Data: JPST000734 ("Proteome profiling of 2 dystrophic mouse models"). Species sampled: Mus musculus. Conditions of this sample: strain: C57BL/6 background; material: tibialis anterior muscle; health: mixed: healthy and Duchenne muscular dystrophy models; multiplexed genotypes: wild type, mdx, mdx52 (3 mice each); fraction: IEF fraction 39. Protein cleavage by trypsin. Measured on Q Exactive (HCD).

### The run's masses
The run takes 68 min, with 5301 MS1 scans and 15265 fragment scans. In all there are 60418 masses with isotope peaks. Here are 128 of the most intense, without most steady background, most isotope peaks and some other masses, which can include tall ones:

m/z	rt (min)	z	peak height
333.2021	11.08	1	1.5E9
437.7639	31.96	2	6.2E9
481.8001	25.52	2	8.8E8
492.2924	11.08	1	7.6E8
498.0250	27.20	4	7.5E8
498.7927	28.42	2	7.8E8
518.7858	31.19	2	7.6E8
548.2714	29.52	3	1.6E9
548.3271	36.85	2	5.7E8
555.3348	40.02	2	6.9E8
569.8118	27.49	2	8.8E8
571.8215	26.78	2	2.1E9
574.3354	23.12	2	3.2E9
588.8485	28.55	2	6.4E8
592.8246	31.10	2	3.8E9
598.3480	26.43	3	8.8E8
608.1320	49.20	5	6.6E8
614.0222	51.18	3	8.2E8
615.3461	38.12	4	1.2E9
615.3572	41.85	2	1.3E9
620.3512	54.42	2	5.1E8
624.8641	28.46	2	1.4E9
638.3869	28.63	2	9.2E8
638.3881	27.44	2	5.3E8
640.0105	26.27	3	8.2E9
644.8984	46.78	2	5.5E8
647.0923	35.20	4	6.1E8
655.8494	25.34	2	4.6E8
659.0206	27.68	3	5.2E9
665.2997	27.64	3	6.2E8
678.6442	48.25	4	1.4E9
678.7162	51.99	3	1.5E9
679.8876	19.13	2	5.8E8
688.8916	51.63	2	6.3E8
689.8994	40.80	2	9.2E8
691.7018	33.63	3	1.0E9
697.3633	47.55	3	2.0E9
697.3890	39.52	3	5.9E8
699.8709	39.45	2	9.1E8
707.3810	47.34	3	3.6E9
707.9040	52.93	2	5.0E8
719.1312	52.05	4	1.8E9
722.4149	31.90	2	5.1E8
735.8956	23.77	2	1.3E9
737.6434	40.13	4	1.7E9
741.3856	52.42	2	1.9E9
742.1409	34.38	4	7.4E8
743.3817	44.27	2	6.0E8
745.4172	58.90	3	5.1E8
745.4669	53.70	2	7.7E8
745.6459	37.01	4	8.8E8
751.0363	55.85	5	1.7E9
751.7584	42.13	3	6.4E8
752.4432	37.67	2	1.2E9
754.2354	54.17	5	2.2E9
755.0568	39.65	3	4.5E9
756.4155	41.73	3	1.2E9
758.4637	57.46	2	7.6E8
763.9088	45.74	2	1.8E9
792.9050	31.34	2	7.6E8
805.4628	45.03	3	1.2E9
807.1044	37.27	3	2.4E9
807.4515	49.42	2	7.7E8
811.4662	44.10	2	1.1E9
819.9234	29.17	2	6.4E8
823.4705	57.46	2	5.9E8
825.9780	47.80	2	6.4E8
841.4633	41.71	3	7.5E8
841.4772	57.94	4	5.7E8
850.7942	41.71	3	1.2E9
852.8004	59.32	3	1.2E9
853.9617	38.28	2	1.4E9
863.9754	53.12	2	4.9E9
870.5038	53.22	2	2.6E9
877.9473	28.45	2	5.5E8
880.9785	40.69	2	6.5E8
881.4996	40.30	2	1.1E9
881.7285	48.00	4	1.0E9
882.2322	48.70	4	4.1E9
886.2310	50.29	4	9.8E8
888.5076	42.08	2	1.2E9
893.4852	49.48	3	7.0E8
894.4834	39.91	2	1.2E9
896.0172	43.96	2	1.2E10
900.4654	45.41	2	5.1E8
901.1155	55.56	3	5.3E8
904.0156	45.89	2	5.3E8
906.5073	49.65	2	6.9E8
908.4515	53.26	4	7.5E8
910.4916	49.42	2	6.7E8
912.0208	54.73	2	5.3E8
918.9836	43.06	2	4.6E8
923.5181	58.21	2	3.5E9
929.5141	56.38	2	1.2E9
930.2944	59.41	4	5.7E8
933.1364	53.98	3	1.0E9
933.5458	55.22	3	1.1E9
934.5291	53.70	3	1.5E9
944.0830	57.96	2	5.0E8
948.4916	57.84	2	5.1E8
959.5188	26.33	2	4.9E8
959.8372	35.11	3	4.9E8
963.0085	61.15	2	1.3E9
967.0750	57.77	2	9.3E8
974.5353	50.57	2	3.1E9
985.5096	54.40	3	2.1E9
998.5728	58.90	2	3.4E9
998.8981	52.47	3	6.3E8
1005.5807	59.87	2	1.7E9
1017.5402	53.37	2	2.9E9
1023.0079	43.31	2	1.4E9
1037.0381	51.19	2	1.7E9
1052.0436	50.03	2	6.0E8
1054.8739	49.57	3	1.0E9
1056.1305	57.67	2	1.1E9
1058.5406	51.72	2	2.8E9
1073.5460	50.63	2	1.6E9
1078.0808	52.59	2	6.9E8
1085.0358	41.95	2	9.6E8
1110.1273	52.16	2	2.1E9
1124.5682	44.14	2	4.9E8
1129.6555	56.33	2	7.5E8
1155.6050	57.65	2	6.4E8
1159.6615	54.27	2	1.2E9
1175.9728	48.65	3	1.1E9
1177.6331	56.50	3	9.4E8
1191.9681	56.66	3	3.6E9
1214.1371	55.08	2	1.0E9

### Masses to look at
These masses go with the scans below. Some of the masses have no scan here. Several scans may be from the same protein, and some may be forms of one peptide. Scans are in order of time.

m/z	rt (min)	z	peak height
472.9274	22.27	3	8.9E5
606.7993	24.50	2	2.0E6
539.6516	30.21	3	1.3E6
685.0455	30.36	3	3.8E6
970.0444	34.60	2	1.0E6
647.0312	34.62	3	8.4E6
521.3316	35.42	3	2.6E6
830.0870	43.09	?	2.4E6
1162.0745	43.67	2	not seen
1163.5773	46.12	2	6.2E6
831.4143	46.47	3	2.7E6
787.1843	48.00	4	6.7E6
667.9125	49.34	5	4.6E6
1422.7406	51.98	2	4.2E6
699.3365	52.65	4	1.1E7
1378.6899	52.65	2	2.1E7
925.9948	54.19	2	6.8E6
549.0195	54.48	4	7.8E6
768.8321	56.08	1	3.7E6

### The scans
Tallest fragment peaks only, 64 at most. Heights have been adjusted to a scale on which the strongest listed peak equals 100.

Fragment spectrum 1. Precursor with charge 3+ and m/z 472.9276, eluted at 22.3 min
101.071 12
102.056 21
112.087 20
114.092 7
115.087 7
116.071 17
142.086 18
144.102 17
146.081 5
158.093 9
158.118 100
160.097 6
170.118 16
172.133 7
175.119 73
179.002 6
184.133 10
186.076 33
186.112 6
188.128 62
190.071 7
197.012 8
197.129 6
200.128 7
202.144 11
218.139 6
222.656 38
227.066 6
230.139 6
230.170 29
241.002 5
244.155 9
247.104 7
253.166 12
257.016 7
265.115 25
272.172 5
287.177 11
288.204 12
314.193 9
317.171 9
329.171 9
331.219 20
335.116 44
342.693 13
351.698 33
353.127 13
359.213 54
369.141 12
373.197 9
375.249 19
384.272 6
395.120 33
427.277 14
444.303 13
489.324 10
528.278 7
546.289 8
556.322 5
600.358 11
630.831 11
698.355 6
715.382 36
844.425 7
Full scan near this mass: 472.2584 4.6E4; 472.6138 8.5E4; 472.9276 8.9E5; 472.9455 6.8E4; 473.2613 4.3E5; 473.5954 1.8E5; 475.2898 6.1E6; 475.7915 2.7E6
Sequence: (tmt)-EIQDEELRR
Assignment confidence: 99%
Peak identities: 101.071 (imm(Q)) | 102.056 (imm(E)) | 112.087 (imm(R-NH3)) | 158.093 (y(1)-NH3) | 175.119 (y(1)) | 222.656 (y(3)++) | 230.170 (intact tag) | 287.177 (y(4)++) | 314.193 (y(2)-NH3) | 331.219 (y(2)) | 342.693 (y(5)-H2O++) | 351.698 (y(5)++) | 359.213 (b(1)) | 427.277 (y(3)-NH3) | 444.303 (y(3)) | 528.278 (EELR internal) | 556.322 (y(4)-NH3) | 600.358 (b(3)) | 698.355 (b(4)-NH3) | 715.382 (b(4)) | 844.425 (b(5))

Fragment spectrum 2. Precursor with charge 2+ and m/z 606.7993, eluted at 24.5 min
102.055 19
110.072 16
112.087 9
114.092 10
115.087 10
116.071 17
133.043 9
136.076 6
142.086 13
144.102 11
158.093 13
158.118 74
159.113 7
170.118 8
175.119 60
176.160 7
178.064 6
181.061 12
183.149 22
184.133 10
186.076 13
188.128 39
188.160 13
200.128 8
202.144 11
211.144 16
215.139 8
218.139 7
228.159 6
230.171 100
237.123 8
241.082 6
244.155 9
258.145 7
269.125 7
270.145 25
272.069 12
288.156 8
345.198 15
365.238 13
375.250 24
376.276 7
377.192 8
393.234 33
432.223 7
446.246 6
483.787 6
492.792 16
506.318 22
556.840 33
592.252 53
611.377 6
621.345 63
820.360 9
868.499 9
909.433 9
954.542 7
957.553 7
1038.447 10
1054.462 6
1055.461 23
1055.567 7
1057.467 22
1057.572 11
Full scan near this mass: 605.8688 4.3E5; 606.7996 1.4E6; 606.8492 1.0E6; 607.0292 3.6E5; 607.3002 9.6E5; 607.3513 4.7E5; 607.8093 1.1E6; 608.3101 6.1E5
Sequence: (tmt)-YLDC(cam)QER
Assignment confidence: 99%
Peak identities: 102.055 (imm(E)) | 112.087 (imm(R-NH3)) | 133.043 (imm(C(cam))) | 136.076 (imm(Y)) | 158.093 (y(1)-NH3) | 175.119 (y(1)) | 230.171 (intact tag) | 365.238 (a(1)) | 393.234 (b(1)) | 432.223 (y(3)) | 506.318 (b(2)) | 592.252 (y(4)) | 621.345 (b(3)) | 820.360 (y(6)) | 909.433 (b(5))

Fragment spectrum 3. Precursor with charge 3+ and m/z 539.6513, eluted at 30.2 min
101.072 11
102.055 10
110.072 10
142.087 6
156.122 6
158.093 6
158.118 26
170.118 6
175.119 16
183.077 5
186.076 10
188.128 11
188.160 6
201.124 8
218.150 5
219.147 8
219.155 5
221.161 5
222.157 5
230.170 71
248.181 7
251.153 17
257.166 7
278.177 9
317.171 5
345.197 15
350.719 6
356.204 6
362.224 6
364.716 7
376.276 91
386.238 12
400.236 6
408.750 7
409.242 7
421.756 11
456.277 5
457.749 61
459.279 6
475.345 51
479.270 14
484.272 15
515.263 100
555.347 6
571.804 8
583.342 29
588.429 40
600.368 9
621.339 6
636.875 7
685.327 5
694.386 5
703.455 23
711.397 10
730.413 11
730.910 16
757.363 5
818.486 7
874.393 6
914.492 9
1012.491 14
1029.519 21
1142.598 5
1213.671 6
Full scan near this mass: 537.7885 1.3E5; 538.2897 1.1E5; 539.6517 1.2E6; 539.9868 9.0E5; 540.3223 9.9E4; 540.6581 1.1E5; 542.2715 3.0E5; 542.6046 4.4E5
Sequence: (tmt)-DRVQADDLVK(tmt)
Assignment confidence: 99%
Peak identities: 101.072 (imm(Q)) | 230.170 (intact tag) | 251.153 (b(2)++) | 345.197 (b(1)) | 356.204 (b(4)-NH3++) | 364.716 (b(4)++) | 376.276 (y(1)) | 400.236 (b(5)++) | 457.749 (b(6)++) | 475.345 (y(2)) | 484.272 (b(2)-NH3) | 515.263 (b(7)++) | 571.804 (b(8)++) | 583.342 (b(3)-NH3) | 588.429 (y(3)) | 600.368 (b(3)) | 621.339 (b(9)++) | 636.875 (y(9)++) | 703.455 (y(4)) | 711.397 (b(4)-NH3) | 818.486 (y(5)) | 914.492 (b(6)) | 1012.491 (b(7)-NH3) | 1029.519 (b(7)) | 1142.598 (b(8))

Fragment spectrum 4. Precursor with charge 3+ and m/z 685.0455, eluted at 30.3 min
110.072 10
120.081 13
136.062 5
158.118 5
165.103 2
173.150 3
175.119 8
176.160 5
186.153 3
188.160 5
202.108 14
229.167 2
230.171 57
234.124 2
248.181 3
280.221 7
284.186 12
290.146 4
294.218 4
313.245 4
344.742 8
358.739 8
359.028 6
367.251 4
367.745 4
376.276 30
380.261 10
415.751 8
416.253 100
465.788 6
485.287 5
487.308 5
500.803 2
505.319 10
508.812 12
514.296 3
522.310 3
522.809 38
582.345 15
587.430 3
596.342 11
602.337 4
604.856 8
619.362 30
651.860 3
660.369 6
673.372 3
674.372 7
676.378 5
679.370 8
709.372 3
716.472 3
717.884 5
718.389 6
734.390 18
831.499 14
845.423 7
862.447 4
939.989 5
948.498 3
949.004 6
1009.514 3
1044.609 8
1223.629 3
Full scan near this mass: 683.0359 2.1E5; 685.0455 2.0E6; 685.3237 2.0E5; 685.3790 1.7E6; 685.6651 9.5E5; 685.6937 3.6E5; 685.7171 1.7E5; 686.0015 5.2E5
Sequence: (tmt)-K(tmt)EDVNFQDNEK(tmt)
Assignment confidence: 99%
Peak identities: 120.081 (imm(F)) | 230.171 (intact tag) | 294.218 (b(1)++) | 358.739 (b(2)++) | 376.276 (y(1)) | 416.253 (b(3)++) | 465.788 (b(4)++) | 487.308 (y(2)-H2O) | 505.319 (y(2)) | 514.296 (b(5)-NH3++) | 522.809 (b(5)++) | 587.430 (b(1)) | 596.342 (b(6)++) | 602.337 (y(3)-NH3) | 619.362 (y(3)) | 651.860 (b(7)-NH3++) | 660.369 (b(7)++) | 679.370 (precursor-NH3+++) | 709.372 (b(8)-NH3++) | 716.472 (b(2)) | 717.884 (b(8)++) | 718.389 (b(8)++ isotope) | 734.390 (y(4)) | 831.499 (b(3)) | 845.423 (y(5)-NH3) | 862.447 (y(5)) | 1009.514 (y(6)) | 1044.609 (b(5))

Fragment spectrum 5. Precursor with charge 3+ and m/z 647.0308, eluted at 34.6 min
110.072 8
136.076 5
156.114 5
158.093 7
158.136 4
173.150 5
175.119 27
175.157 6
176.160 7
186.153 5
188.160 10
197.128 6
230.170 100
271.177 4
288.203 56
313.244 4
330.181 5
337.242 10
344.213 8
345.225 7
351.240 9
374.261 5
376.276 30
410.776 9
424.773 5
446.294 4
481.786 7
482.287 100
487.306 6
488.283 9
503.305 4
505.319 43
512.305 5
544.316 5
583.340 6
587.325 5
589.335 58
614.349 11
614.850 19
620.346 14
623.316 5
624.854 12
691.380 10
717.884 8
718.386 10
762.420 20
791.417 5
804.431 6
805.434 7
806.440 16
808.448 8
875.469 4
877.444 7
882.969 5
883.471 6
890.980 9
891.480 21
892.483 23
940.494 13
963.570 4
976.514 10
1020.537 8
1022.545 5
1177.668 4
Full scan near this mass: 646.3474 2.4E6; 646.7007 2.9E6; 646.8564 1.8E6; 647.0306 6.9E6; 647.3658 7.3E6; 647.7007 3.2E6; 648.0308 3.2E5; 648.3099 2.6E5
Sequence: (tmt)-NK(tmt)FDVDAADEK(tmt)
Assignment confidence: 99%
Peak identities: 230.170 (intact tag) | 344.213 (b(1)) | 351.240 (b(2)++) | 376.276 (y(1)) | 424.773 (b(3)++) | 482.287 (b(4)++) | 487.306 (y(2)-H2O) | 505.319 (y(2)) | 589.335 (b(6)++) | 620.346 (y(3)) | 624.854 (b(7)++) | 691.380 (y(4)) | 717.884 (b(9)++) | 718.386 (b(9)++ isotope) | 762.420 (y(5)) | 877.444 (y(6)) | 963.570 (b(4)) | 976.514 (y(7)) | 1177.668 (b(6))

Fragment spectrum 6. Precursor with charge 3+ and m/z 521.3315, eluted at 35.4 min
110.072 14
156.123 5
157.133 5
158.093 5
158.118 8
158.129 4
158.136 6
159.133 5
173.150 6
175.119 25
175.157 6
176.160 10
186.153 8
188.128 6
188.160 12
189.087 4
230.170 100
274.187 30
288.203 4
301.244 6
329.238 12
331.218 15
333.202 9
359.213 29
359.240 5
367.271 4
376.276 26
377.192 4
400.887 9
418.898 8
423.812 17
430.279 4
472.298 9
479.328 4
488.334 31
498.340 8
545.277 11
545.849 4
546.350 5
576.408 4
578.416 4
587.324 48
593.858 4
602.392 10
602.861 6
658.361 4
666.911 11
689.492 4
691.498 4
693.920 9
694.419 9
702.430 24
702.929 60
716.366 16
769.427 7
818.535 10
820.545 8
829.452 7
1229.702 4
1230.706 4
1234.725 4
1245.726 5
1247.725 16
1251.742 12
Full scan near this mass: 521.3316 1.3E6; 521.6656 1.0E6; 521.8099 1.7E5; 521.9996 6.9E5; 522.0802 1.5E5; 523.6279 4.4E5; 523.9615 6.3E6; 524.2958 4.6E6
Sequence: (tmt)-ELDELK(tmt)K(tmt)
Assignment confidence: 99%
Peak identities: 230.170 (intact tag) | 331.218 (a(1)) | 359.213 (b(1)) | 367.271 (y(2)++) | 376.276 (y(1)) | 423.812 (y(3)++) | 472.298 (b(2)) | 479.328 (y(4)-H2O++) | 488.334 (y(4)++) | 545.849 (y(5)++) | 546.350 (y(5)++ isotope) | 587.324 (b(3)) | 593.858 (b(6)++) | 602.392 (y(6)++) | 716.366 (b(4)) | 829.452 (b(5))

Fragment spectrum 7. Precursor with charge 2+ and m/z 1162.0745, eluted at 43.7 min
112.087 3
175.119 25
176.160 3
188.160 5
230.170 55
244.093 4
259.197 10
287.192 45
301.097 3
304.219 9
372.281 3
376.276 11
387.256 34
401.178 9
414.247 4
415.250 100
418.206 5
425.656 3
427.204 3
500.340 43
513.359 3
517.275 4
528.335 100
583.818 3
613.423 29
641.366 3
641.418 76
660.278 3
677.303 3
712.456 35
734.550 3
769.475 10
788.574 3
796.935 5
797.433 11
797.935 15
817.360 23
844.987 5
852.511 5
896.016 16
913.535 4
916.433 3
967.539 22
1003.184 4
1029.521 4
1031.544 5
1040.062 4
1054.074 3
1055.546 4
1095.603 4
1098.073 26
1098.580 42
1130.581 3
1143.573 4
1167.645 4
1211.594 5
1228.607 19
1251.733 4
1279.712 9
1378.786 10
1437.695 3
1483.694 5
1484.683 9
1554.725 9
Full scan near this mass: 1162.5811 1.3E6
Sequence: (tmt)-GQLIAGM(ox)DQALVGM(ox)C(cam)VNER
Assignment confidence: 99%
Peak identities: 112.087 (imm(R-NH3)) | 175.119 (y(1)) | 230.170 (intact tag) | 244.093 (DQ internal) | 259.197 (a(1)) | 287.192 (b(1)) | 387.256 (a(2)) | 401.178 (y(3)-NH3) | 415.250 (b(2)) | 418.206 (y(3)) | 500.340 (a(3)) | 517.275 (y(4)) | 528.335 (b(3)) | 613.423 (a(4)) | 641.418 (b(4)) | 660.278 (y(5)-NH3) | 677.303 (y(5)) | 712.456 (b(5)) | 769.475 (b(6)) | 817.360 (y(7)-CH4SO) | 852.511 (b(7)-CH4SO) | 916.433 (y(8)-CH4SO) | 967.539 (b(8)-CH4SO) | 1029.521 (y(9)-CH4SO) | 1031.544 (b(8)) | 1095.603 (b(9)-CH4SO) | 1228.607 (y(11)-CH4SO) | 1378.786 (b(12)-CH4SO)

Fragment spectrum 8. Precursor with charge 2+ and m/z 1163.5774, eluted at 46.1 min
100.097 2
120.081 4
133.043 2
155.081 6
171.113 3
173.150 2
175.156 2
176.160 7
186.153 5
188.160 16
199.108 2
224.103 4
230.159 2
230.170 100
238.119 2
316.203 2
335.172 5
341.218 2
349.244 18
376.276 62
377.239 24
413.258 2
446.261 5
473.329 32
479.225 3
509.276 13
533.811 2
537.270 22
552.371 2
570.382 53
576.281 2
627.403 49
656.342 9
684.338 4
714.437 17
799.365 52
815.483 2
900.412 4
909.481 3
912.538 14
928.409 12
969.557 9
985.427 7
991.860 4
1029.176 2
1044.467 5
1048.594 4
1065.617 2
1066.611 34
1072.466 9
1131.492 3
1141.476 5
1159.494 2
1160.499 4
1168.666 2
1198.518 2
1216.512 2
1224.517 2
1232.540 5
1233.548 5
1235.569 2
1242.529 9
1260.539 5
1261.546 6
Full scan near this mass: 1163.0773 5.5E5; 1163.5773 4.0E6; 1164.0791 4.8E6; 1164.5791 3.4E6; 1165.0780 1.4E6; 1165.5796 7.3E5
Sequence: (tmt)-FC(cam)FDEGSSTPGPTSGPPK(tmt)
Assignment confidence: 99%
Peak identities: 120.081 (imm(F)) | 133.043 (imm(C(cam))) | 155.081 (PG internal) | 171.113 (TP-CO internal) | 199.108 (TP internal) | 230.170 (intact tag) | 349.244 (a(1)) | 376.276 (y(1)) | 377.239 (b(1)) | 473.329 (y(2)) | 509.276 (a(2)) | 533.811 (y(9)++) | 537.270 (b(2)) | 552.371 (y(3)-H2O) | 570.382 (y(3)) | 627.403 (y(4)) | 656.342 (a(3)) | 684.338 (b(3)) | 714.437 (y(5)) | 799.365 (b(4)) | 815.483 (y(6)) | 900.412 (a(5)) | 912.538 (y(7)) | 928.409 (b(5)) | 969.557 (y(8)) | 985.427 (b(6)) | 1044.467 (a(7)) | 1048.594 (y(9)-H2O) | 1066.611 (y(9)) | 1072.466 (b(7)) | 1131.492 (a(8)) | 1141.476 (b(8)-H2O) | 1159.494 (b(8)) | 1232.540 (a(9)) | 1233.548 (a(9) isotope) | 1242.529 (b(9)-H2O) | 1260.539 (b(9)) | 1261.546 (b(9) isotope)

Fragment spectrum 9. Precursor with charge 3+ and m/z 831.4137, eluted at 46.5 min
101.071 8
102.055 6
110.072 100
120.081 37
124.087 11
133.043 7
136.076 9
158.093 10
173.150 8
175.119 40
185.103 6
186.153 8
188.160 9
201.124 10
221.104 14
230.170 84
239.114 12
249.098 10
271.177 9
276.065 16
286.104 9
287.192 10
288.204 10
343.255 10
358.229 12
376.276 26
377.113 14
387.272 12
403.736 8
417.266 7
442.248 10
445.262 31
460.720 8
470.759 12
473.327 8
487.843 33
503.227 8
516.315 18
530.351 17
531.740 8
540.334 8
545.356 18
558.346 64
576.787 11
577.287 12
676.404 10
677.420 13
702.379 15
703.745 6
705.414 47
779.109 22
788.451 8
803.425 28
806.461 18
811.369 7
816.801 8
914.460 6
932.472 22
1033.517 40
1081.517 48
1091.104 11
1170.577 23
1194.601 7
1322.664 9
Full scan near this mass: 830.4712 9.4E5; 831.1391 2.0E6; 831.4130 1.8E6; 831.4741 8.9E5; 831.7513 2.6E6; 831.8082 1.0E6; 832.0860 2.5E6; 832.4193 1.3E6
Sequence: (tmt)-GASLFTC(cam)DLQHTETGEEVLR
Assignment confidence: 99%
Peak identities: 101.071 (imm(Q)) | 102.055 (imm(E)) | 110.072 (imm(H)) | 120.081 (imm(F)) | 133.043 (imm(C(cam))) | 158.093 (y(1)-NH3) | 175.119 (y(1)) | 201.124 (SL internal) | 221.104 (HT-H2O internal) | 230.170 (intact tag) | 239.114 (HT internal) | 271.177 (y(2)-NH3) | 276.065 (C(cam)D internal) | 287.192 (b(1)) | 288.204 (y(2)) | 358.229 (b(2)) | 377.113 (TC(cam)D internal) | 387.272 (y(3)) | 417.266 (a(3)) | 445.262 (b(3)) | 516.315 (y(4)) | 530.351 (a(4)) | 540.334 (b(4)-H2O) | 558.346 (b(4)) | 576.787 (y(10)-H2O++) | 577.287 (y(10)-H2O++ isotope) | 677.420 (a(5)) | 702.379 (y(6)) | 705.414 (b(5)) | 788.451 (b(6)-H2O) | 803.425 (y(7)) | 806.461 (b(6)) | 914.460 (y(8)-H2O) | 932.472 (y(8)) | 1033.517 (y(9)) | 1081.517 (b(8)) | 1170.577 (y(10)) | 1194.601 (b(9)) | 1322.664 (b(10))

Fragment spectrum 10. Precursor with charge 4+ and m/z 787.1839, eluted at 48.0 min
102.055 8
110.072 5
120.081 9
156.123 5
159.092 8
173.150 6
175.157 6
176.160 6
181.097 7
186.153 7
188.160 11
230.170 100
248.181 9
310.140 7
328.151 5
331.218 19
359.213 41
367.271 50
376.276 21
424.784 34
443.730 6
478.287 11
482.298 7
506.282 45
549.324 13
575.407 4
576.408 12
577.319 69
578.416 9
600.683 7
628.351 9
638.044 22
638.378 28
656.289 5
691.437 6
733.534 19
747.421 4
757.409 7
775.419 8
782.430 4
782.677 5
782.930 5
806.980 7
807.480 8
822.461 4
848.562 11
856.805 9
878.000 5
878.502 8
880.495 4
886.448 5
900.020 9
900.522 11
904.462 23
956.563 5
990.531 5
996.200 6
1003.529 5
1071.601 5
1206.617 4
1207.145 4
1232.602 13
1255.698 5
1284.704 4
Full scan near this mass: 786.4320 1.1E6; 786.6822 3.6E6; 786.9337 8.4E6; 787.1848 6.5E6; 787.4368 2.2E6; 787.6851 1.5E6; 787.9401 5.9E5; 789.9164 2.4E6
Sequence: (tmt)-EFAPTEVNDIWK(tmt)YEDDK(tmt)K(tmt) picked at isotope +2
Assignment confidence: 99%
Peak identities: 102.055 (imm(E)) | 120.081 (imm(F)) | 159.092 (imm(W)) | 230.170 (intact tag) | 310.140 (PTE-H2O internal) | 328.151 (PTE internal) | 331.218 (a(1)) | 359.213 (b(1)) | 367.271 (y(2)++) | 376.276 (y(1)) | 424.784 (y(3)++) | 478.287 (a(2)) | 482.298 (y(4)++) | 506.282 (b(2)) | 549.324 (a(3)) | 577.319 (b(3)) | 628.351 (y(6)++) | 638.044 (y(9)+++) | 638.378 (y(9)+++ isotope) | 656.289 (PTEVND internal) | 733.534 (y(2)) | 747.421 (y(12)+++) | 757.409 (b(5)-H2O) | 775.419 (b(5)) | 782.430 (precursor-NH3++++) | 782.677 (precursor-NH3++++ isotope) | 782.930 (precursor-NH3++++ 2nd isotope) | 806.980 (y(7)++) | 807.480 (y(7)++ isotope) | 848.562 (y(3)) | 886.448 (b(6)-H2O) | 900.020 (y(8)++) | 900.522 (y(8)++ isotope) | 904.462 (b(6)) | 956.563 (y(9)++) | 1003.529 (b(7)) | 1232.602 (b(9)) | 1255.698 (y(6))

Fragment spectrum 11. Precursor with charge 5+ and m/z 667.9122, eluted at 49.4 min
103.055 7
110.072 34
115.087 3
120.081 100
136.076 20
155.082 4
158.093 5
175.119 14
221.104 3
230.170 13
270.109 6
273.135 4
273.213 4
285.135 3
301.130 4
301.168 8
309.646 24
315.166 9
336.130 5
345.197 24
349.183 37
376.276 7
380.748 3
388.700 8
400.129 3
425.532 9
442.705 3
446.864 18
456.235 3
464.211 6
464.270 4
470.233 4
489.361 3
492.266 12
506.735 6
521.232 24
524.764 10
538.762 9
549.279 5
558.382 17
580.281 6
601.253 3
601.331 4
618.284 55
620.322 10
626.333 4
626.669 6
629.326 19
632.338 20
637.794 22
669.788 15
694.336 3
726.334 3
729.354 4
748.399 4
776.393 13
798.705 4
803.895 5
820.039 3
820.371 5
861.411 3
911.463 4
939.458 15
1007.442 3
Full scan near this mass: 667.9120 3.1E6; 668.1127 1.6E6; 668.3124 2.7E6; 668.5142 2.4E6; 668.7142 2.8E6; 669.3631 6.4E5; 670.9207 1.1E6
Sequence: (tmt)-DFHFYHM(ox)DLYDSEDRLQLFPGDSSR
Assignment confidence: 99%
Peak identities: 110.072 (imm(H)) | 120.081 (imm(F)) | 136.076 (imm(Y)) | 155.082 (PG internal) | 158.093 (y(1)-NH3) | 175.119 (y(1)) | 230.170 (intact tag) | 270.109 (PGD internal) | 285.135 (FH internal) | 301.130 (y(6)-NH3++) | 309.646 (y(6)++) | 315.166 (b(3)++) | 345.197 (b(1)) | 349.183 (y(3)) | 388.700 (b(4)++) | 400.129 (HM(ox)D internal) | 446.864 (b(8)+++) | 464.211 (y(4)) | 464.270 (a(2)) | 470.233 (b(5)++) | 492.266 (b(2)) | 521.232 (y(5)) | 538.762 (b(6)++) | 601.253 (y(6)-NH3) | 601.331 (a(3)) | 618.284 (y(6)) | 629.326 (b(3)) | 669.788 (b(8)++) | 726.334 (b(9)++) | 748.399 (a(4)) | 776.393 (b(4)) | 803.895 (y(14)++) | 820.039 (b(17)+++) | 820.371 (b(17)+++ isotope) | 861.411 (y(15)++) | 911.463 (a(5)) | 939.458 (b(5))

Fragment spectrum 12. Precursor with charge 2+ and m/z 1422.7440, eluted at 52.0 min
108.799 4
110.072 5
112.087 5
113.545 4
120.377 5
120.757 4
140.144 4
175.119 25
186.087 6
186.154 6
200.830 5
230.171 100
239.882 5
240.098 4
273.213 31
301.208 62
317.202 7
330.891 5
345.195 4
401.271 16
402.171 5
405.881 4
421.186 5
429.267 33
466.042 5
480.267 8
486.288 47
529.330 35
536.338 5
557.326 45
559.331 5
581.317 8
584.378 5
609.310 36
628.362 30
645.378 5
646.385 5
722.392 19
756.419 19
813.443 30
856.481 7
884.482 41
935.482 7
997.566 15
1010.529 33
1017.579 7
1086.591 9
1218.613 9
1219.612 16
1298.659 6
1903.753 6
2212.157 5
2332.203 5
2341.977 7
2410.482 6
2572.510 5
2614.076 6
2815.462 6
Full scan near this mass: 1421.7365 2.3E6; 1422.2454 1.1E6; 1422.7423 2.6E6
Sequence: (tmt)-AQGAAQGAIWGAVVDTQNTEQTLQR picked at isotope +2
Assignment confidence: 98%
Peak identities: 112.087 (imm(R-NH3)) | 175.119 (y(1)) | 186.087 (QG internal) | 230.171 (intact tag) | 273.213 (a(1)) | 301.208 (b(1)) | 401.271 (a(2)) | 429.267 (b(2)) | 486.288 (b(3)) | 529.330 (a(4)) | 557.326 (b(4)) | 628.362 (b(5)) | 756.419 (b(6)) | 813.443 (b(7)) | 856.481 (a(8)) | 884.482 (b(8)) | 997.566 (b(9)) | 1218.613 (y(10)) | 1219.612 (y(10) isotope)

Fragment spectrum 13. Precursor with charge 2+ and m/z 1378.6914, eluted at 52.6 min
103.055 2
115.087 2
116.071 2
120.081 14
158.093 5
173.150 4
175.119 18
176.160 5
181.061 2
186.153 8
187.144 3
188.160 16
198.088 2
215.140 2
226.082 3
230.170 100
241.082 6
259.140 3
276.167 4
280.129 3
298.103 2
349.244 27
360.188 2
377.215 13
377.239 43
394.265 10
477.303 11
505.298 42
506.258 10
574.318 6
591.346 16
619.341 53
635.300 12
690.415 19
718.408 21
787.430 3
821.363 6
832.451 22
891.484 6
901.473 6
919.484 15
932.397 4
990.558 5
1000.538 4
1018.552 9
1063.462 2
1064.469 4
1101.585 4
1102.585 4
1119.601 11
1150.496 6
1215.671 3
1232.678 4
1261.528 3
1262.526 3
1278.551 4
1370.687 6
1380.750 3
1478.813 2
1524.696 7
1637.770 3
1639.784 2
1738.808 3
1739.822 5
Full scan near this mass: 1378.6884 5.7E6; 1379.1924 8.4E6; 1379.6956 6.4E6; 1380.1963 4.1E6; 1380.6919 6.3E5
Sequence: (tmt)-FQNVNSVTLFVQSNQGEEETTR
Assignment confidence: 99%
Peak identities: 120.081 (imm(F)) | 158.093 (y(1)-NH3) | 175.119 (y(1)) | 187.144 (TL-CO internal) | 215.140 (TL internal) | 230.170 (intact tag) | 259.140 (y(2)-NH3) | 276.167 (y(2)) | 349.244 (a(1)) | 360.188 (y(3)-NH3) | 377.215 (y(3)) | 377.239 (b(1)) | 477.303 (a(2)) | 505.298 (b(2)) | 506.258 (y(4)) | 591.346 (a(3)) | 619.341 (b(3)) | 635.300 (y(5)) | 690.415 (a(4)) | 718.408 (b(4)) | 821.363 (y(7)) | 832.451 (b(5)) | 891.484 (a(6)) | 901.473 (b(6)-H2O) | 919.484 (b(6)) | 932.397 (y(8)-NH3) | 990.558 (a(7)) | 1000.538 (b(7)-H2O) | 1018.552 (b(7)) | 1063.462 (y(9)) | 1101.585 (b(8)-H2O) | 1102.585 (b(8)-H2O isotope) | 1119.601 (b(8)) | 1150.496 (y(10)) | 1232.678 (b(9)) | 1261.528 (y(11)-NH3) | 1262.526 (y(11)-NH3 isotope) | 1278.551 (y(11)) | 1478.813 (b(11)) | 1524.696 (y(13)) | 1637.770 (y(14))

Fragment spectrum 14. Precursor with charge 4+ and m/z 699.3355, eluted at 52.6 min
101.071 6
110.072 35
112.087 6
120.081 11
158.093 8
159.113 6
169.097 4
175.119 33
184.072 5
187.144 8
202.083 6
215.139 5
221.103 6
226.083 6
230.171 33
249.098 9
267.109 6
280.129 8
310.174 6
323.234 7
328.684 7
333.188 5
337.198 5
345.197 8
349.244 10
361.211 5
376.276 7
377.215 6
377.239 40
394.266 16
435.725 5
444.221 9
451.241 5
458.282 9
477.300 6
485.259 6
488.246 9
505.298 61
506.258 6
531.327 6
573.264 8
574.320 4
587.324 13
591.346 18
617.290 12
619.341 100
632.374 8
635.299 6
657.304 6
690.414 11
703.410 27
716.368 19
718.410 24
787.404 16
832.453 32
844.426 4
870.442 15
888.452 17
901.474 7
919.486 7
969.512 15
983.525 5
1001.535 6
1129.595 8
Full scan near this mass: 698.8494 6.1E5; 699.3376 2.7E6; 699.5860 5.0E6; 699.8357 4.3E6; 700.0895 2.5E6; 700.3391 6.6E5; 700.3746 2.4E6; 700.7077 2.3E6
Sequence: (tmt)-FQNVNSVTLFVQSNQGEEETTR and a calcium ion in place of two protons (+37.947 Da), position not fixed by the fragments
Assignment confidence: 40%
Other possibilities: other 60%
Peak identities: 101.071 (imm(Q)) | 112.087 (imm(R-NH3)) | 120.081 (imm(F)) | 158.093 (y(1)-NH3) | 175.119 (y(1)) | 184.072 (NS-H2O internal) | 187.144 (TL-CO internal) | 202.083 (NS internal) | 215.139 (TL internal) | 230.171 (intact tag) | 349.244 (a(1)) | 377.215 (y(3)) | 377.239 (b(1)) | 477.300 (a(2)) | 488.246 (y(4)-H2O) | 505.298 (b(2)) | 506.258 (y(4)) | 573.264 (y(20)++++) | 591.346 (a(3)) | 617.290 (y(5)-H2O) | 619.341 (b(3)) | 635.299 (y(5)) | 690.414 (a(4)) | 718.410 (b(4)) | 832.453 (b(5)) | 901.474 (b(6)-H2O) | 919.486 (b(6)) | 1001.535 (b(7)-NH3)

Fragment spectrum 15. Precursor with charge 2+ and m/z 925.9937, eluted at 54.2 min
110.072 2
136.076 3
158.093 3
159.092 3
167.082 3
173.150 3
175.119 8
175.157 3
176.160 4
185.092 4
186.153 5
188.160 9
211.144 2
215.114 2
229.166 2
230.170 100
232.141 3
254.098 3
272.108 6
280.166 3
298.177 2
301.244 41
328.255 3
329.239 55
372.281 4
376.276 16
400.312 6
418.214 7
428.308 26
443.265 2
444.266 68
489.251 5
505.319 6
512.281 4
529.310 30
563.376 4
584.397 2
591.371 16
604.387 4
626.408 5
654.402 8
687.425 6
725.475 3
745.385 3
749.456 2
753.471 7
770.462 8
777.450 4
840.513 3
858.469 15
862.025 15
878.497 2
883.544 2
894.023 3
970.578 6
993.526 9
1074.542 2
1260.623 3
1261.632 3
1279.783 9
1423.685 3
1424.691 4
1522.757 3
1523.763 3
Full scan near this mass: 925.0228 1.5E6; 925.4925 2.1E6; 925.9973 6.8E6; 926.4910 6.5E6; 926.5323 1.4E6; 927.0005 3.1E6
Sequence: (tmt)-VVYWTDISEPSIGR
Assignment confidence: 99%
Peak identities: 136.076 (imm(Y)) | 158.093 (y(1)-NH3) | 159.092 (imm(W)) | 167.082 (PS-H2O internal) | 175.119 (y(1)) | 185.092 (PS internal) | 215.114 (y(2)-NH3) | 230.170 (intact tag) | 232.141 (y(2)) | 280.166 (PSI-H2O internal) | 298.177 (PSI internal) | 301.244 (a(1)) | 329.239 (b(1)) | 400.312 (a(2)) | 428.308 (b(2)) | 512.281 (y(5)-NH3) | 529.310 (y(5)) | 563.376 (a(3)) | 591.371 (b(3)) | 745.385 (y(7)) | 749.456 (a(4)) | 777.450 (b(4)) | 858.469 (y(8)) | 878.497 (b(5)) | 993.526 (b(6)) | 1074.542 (y(10)) | 1260.623 (y(11)) | 1261.632 (y(11) isotope) | 1423.685 (y(12)) | 1424.691 (y(12) isotope) | 1522.757 (y(13)) | 1523.763 (y(13) isotope)

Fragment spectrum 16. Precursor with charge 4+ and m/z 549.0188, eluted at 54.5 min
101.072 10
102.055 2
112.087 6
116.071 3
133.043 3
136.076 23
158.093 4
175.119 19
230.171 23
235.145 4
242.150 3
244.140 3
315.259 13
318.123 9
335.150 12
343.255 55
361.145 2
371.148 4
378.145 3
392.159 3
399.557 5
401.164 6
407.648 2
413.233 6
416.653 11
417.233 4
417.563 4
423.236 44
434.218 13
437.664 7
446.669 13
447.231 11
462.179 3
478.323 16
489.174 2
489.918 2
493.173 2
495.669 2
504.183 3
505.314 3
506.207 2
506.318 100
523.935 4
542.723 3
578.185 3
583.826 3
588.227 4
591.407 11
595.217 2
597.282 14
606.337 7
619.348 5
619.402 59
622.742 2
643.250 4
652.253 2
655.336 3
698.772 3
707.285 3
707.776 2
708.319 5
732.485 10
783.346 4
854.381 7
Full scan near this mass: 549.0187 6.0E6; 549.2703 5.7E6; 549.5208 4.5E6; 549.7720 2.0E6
Sequence: (tmt)-LYILQASPADAGEYVC(cam)R and a calcium ion in place of two protons (+37.947 Da), position not fixed by the fragments
Assignment confidence: 90%
Peak identities: 101.072 (imm(Q)) | 102.055 (imm(E)) | 112.087 (imm(R-NH3)) | 133.043 (imm(C(cam))) | 136.076 (imm(Y)) | 158.093 (y(1)-NH3) | 175.119 (y(1)) | 230.171 (intact tag) | 242.150 (LQ internal) | 315.259 (a(1)) | 318.123 (y(2)-NH3) | 335.150 (y(2)) | 343.255 (b(1)) | 434.218 (y(3)) | 478.323 (a(2)) | 495.669 (y(8)-NH3++) | 504.183 (y(8)++) | 506.318 (b(2)) | 588.227 (y(10)++) | 591.407 (a(3)) | 597.282 (y(4)) | 619.402 (b(3)) | 622.742 (y(11)-H2O++) | 708.319 (y(5)-H2O) | 732.485 (b(4)) | 783.346 (y(6)) | 854.381 (y(7))

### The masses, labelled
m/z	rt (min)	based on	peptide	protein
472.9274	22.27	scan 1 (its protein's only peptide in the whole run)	(tmt)-EIQDEELRR	Ap5z1 (rests on one peptide)
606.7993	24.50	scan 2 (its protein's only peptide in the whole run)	(tmt)-YLDC(cam)QER	Lrrc17 (rests on one peptide)
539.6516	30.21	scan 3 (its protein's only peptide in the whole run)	(tmt)-DRVQADDLVK(tmt)	P3h1 (rests on one peptide)
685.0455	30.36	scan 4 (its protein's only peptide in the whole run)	(tmt)-K(tmt)EDVNFQDNEK(tmt)	Ankrd28 (rests on one peptide)
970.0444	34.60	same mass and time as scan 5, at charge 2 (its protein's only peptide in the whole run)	(tmt)-NK(tmt)FDVDAADEK(tmt)	Xrn2 (rests on one peptide)
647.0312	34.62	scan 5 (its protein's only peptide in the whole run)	(tmt)-NK(tmt)FDVDAADEK(tmt)	Xrn2 (rests on one peptide)
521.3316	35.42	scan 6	(tmt)-ELDELK(tmt)K(tmt)	Atp1a2
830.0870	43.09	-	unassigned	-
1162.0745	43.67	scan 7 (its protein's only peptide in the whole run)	(tmt)-GQLIAGM(ox)DQALVGM(ox)C(cam)VNER	Fkbp9 (rests on one peptide)
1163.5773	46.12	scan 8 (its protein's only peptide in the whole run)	(tmt)-FC(cam)FDEGSSTPGPTSGPPK(tmt)	Synpo2l (rests on one peptide)
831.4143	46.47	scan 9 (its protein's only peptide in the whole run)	(tmt)-GASLFTC(cam)DLQHTETGEEVLR	Vps39 (rests on one peptide)
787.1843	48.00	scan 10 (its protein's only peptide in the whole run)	(tmt)-EFAPTEVNDIWK(tmt)YEDDK(tmt)K(tmt) picked at isotope +2	Klhl41 (rests on one peptide)
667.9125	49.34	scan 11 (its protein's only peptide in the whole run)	(tmt)-DFHFYHM(ox)DLYDSEDRLQLFPGDSSR	Fsd2 (rests on one peptide)
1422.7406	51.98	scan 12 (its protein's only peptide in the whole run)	(tmt)-AQGAAQGAIWGAVVDTQNTEQTLQR picked at isotope +2	Lamb2 (rests on one peptide)
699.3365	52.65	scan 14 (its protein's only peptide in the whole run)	(tmt)-FQNVNSVTLFVQSNQGEEETTR with a calcium ion in place of two protons (+37.947 Da); the site is not settled (only a guess)	Txnl1, if the peptide is right (rests on one peptide)
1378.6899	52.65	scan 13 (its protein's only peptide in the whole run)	(tmt)-FQNVNSVTLFVQSNQGEEETTR	Txnl1 (rests on one peptide)
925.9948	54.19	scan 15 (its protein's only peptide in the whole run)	(tmt)-VVYWTDISEPSIGR	Nid1 (rests on one peptide)
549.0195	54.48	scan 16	(tmt)-LYILQASPADAGEYVC(cam)R, carrying a calcium ion in place of two protons (+37.947 Da) at an undetermined site	a variant or close relative of Hspg2
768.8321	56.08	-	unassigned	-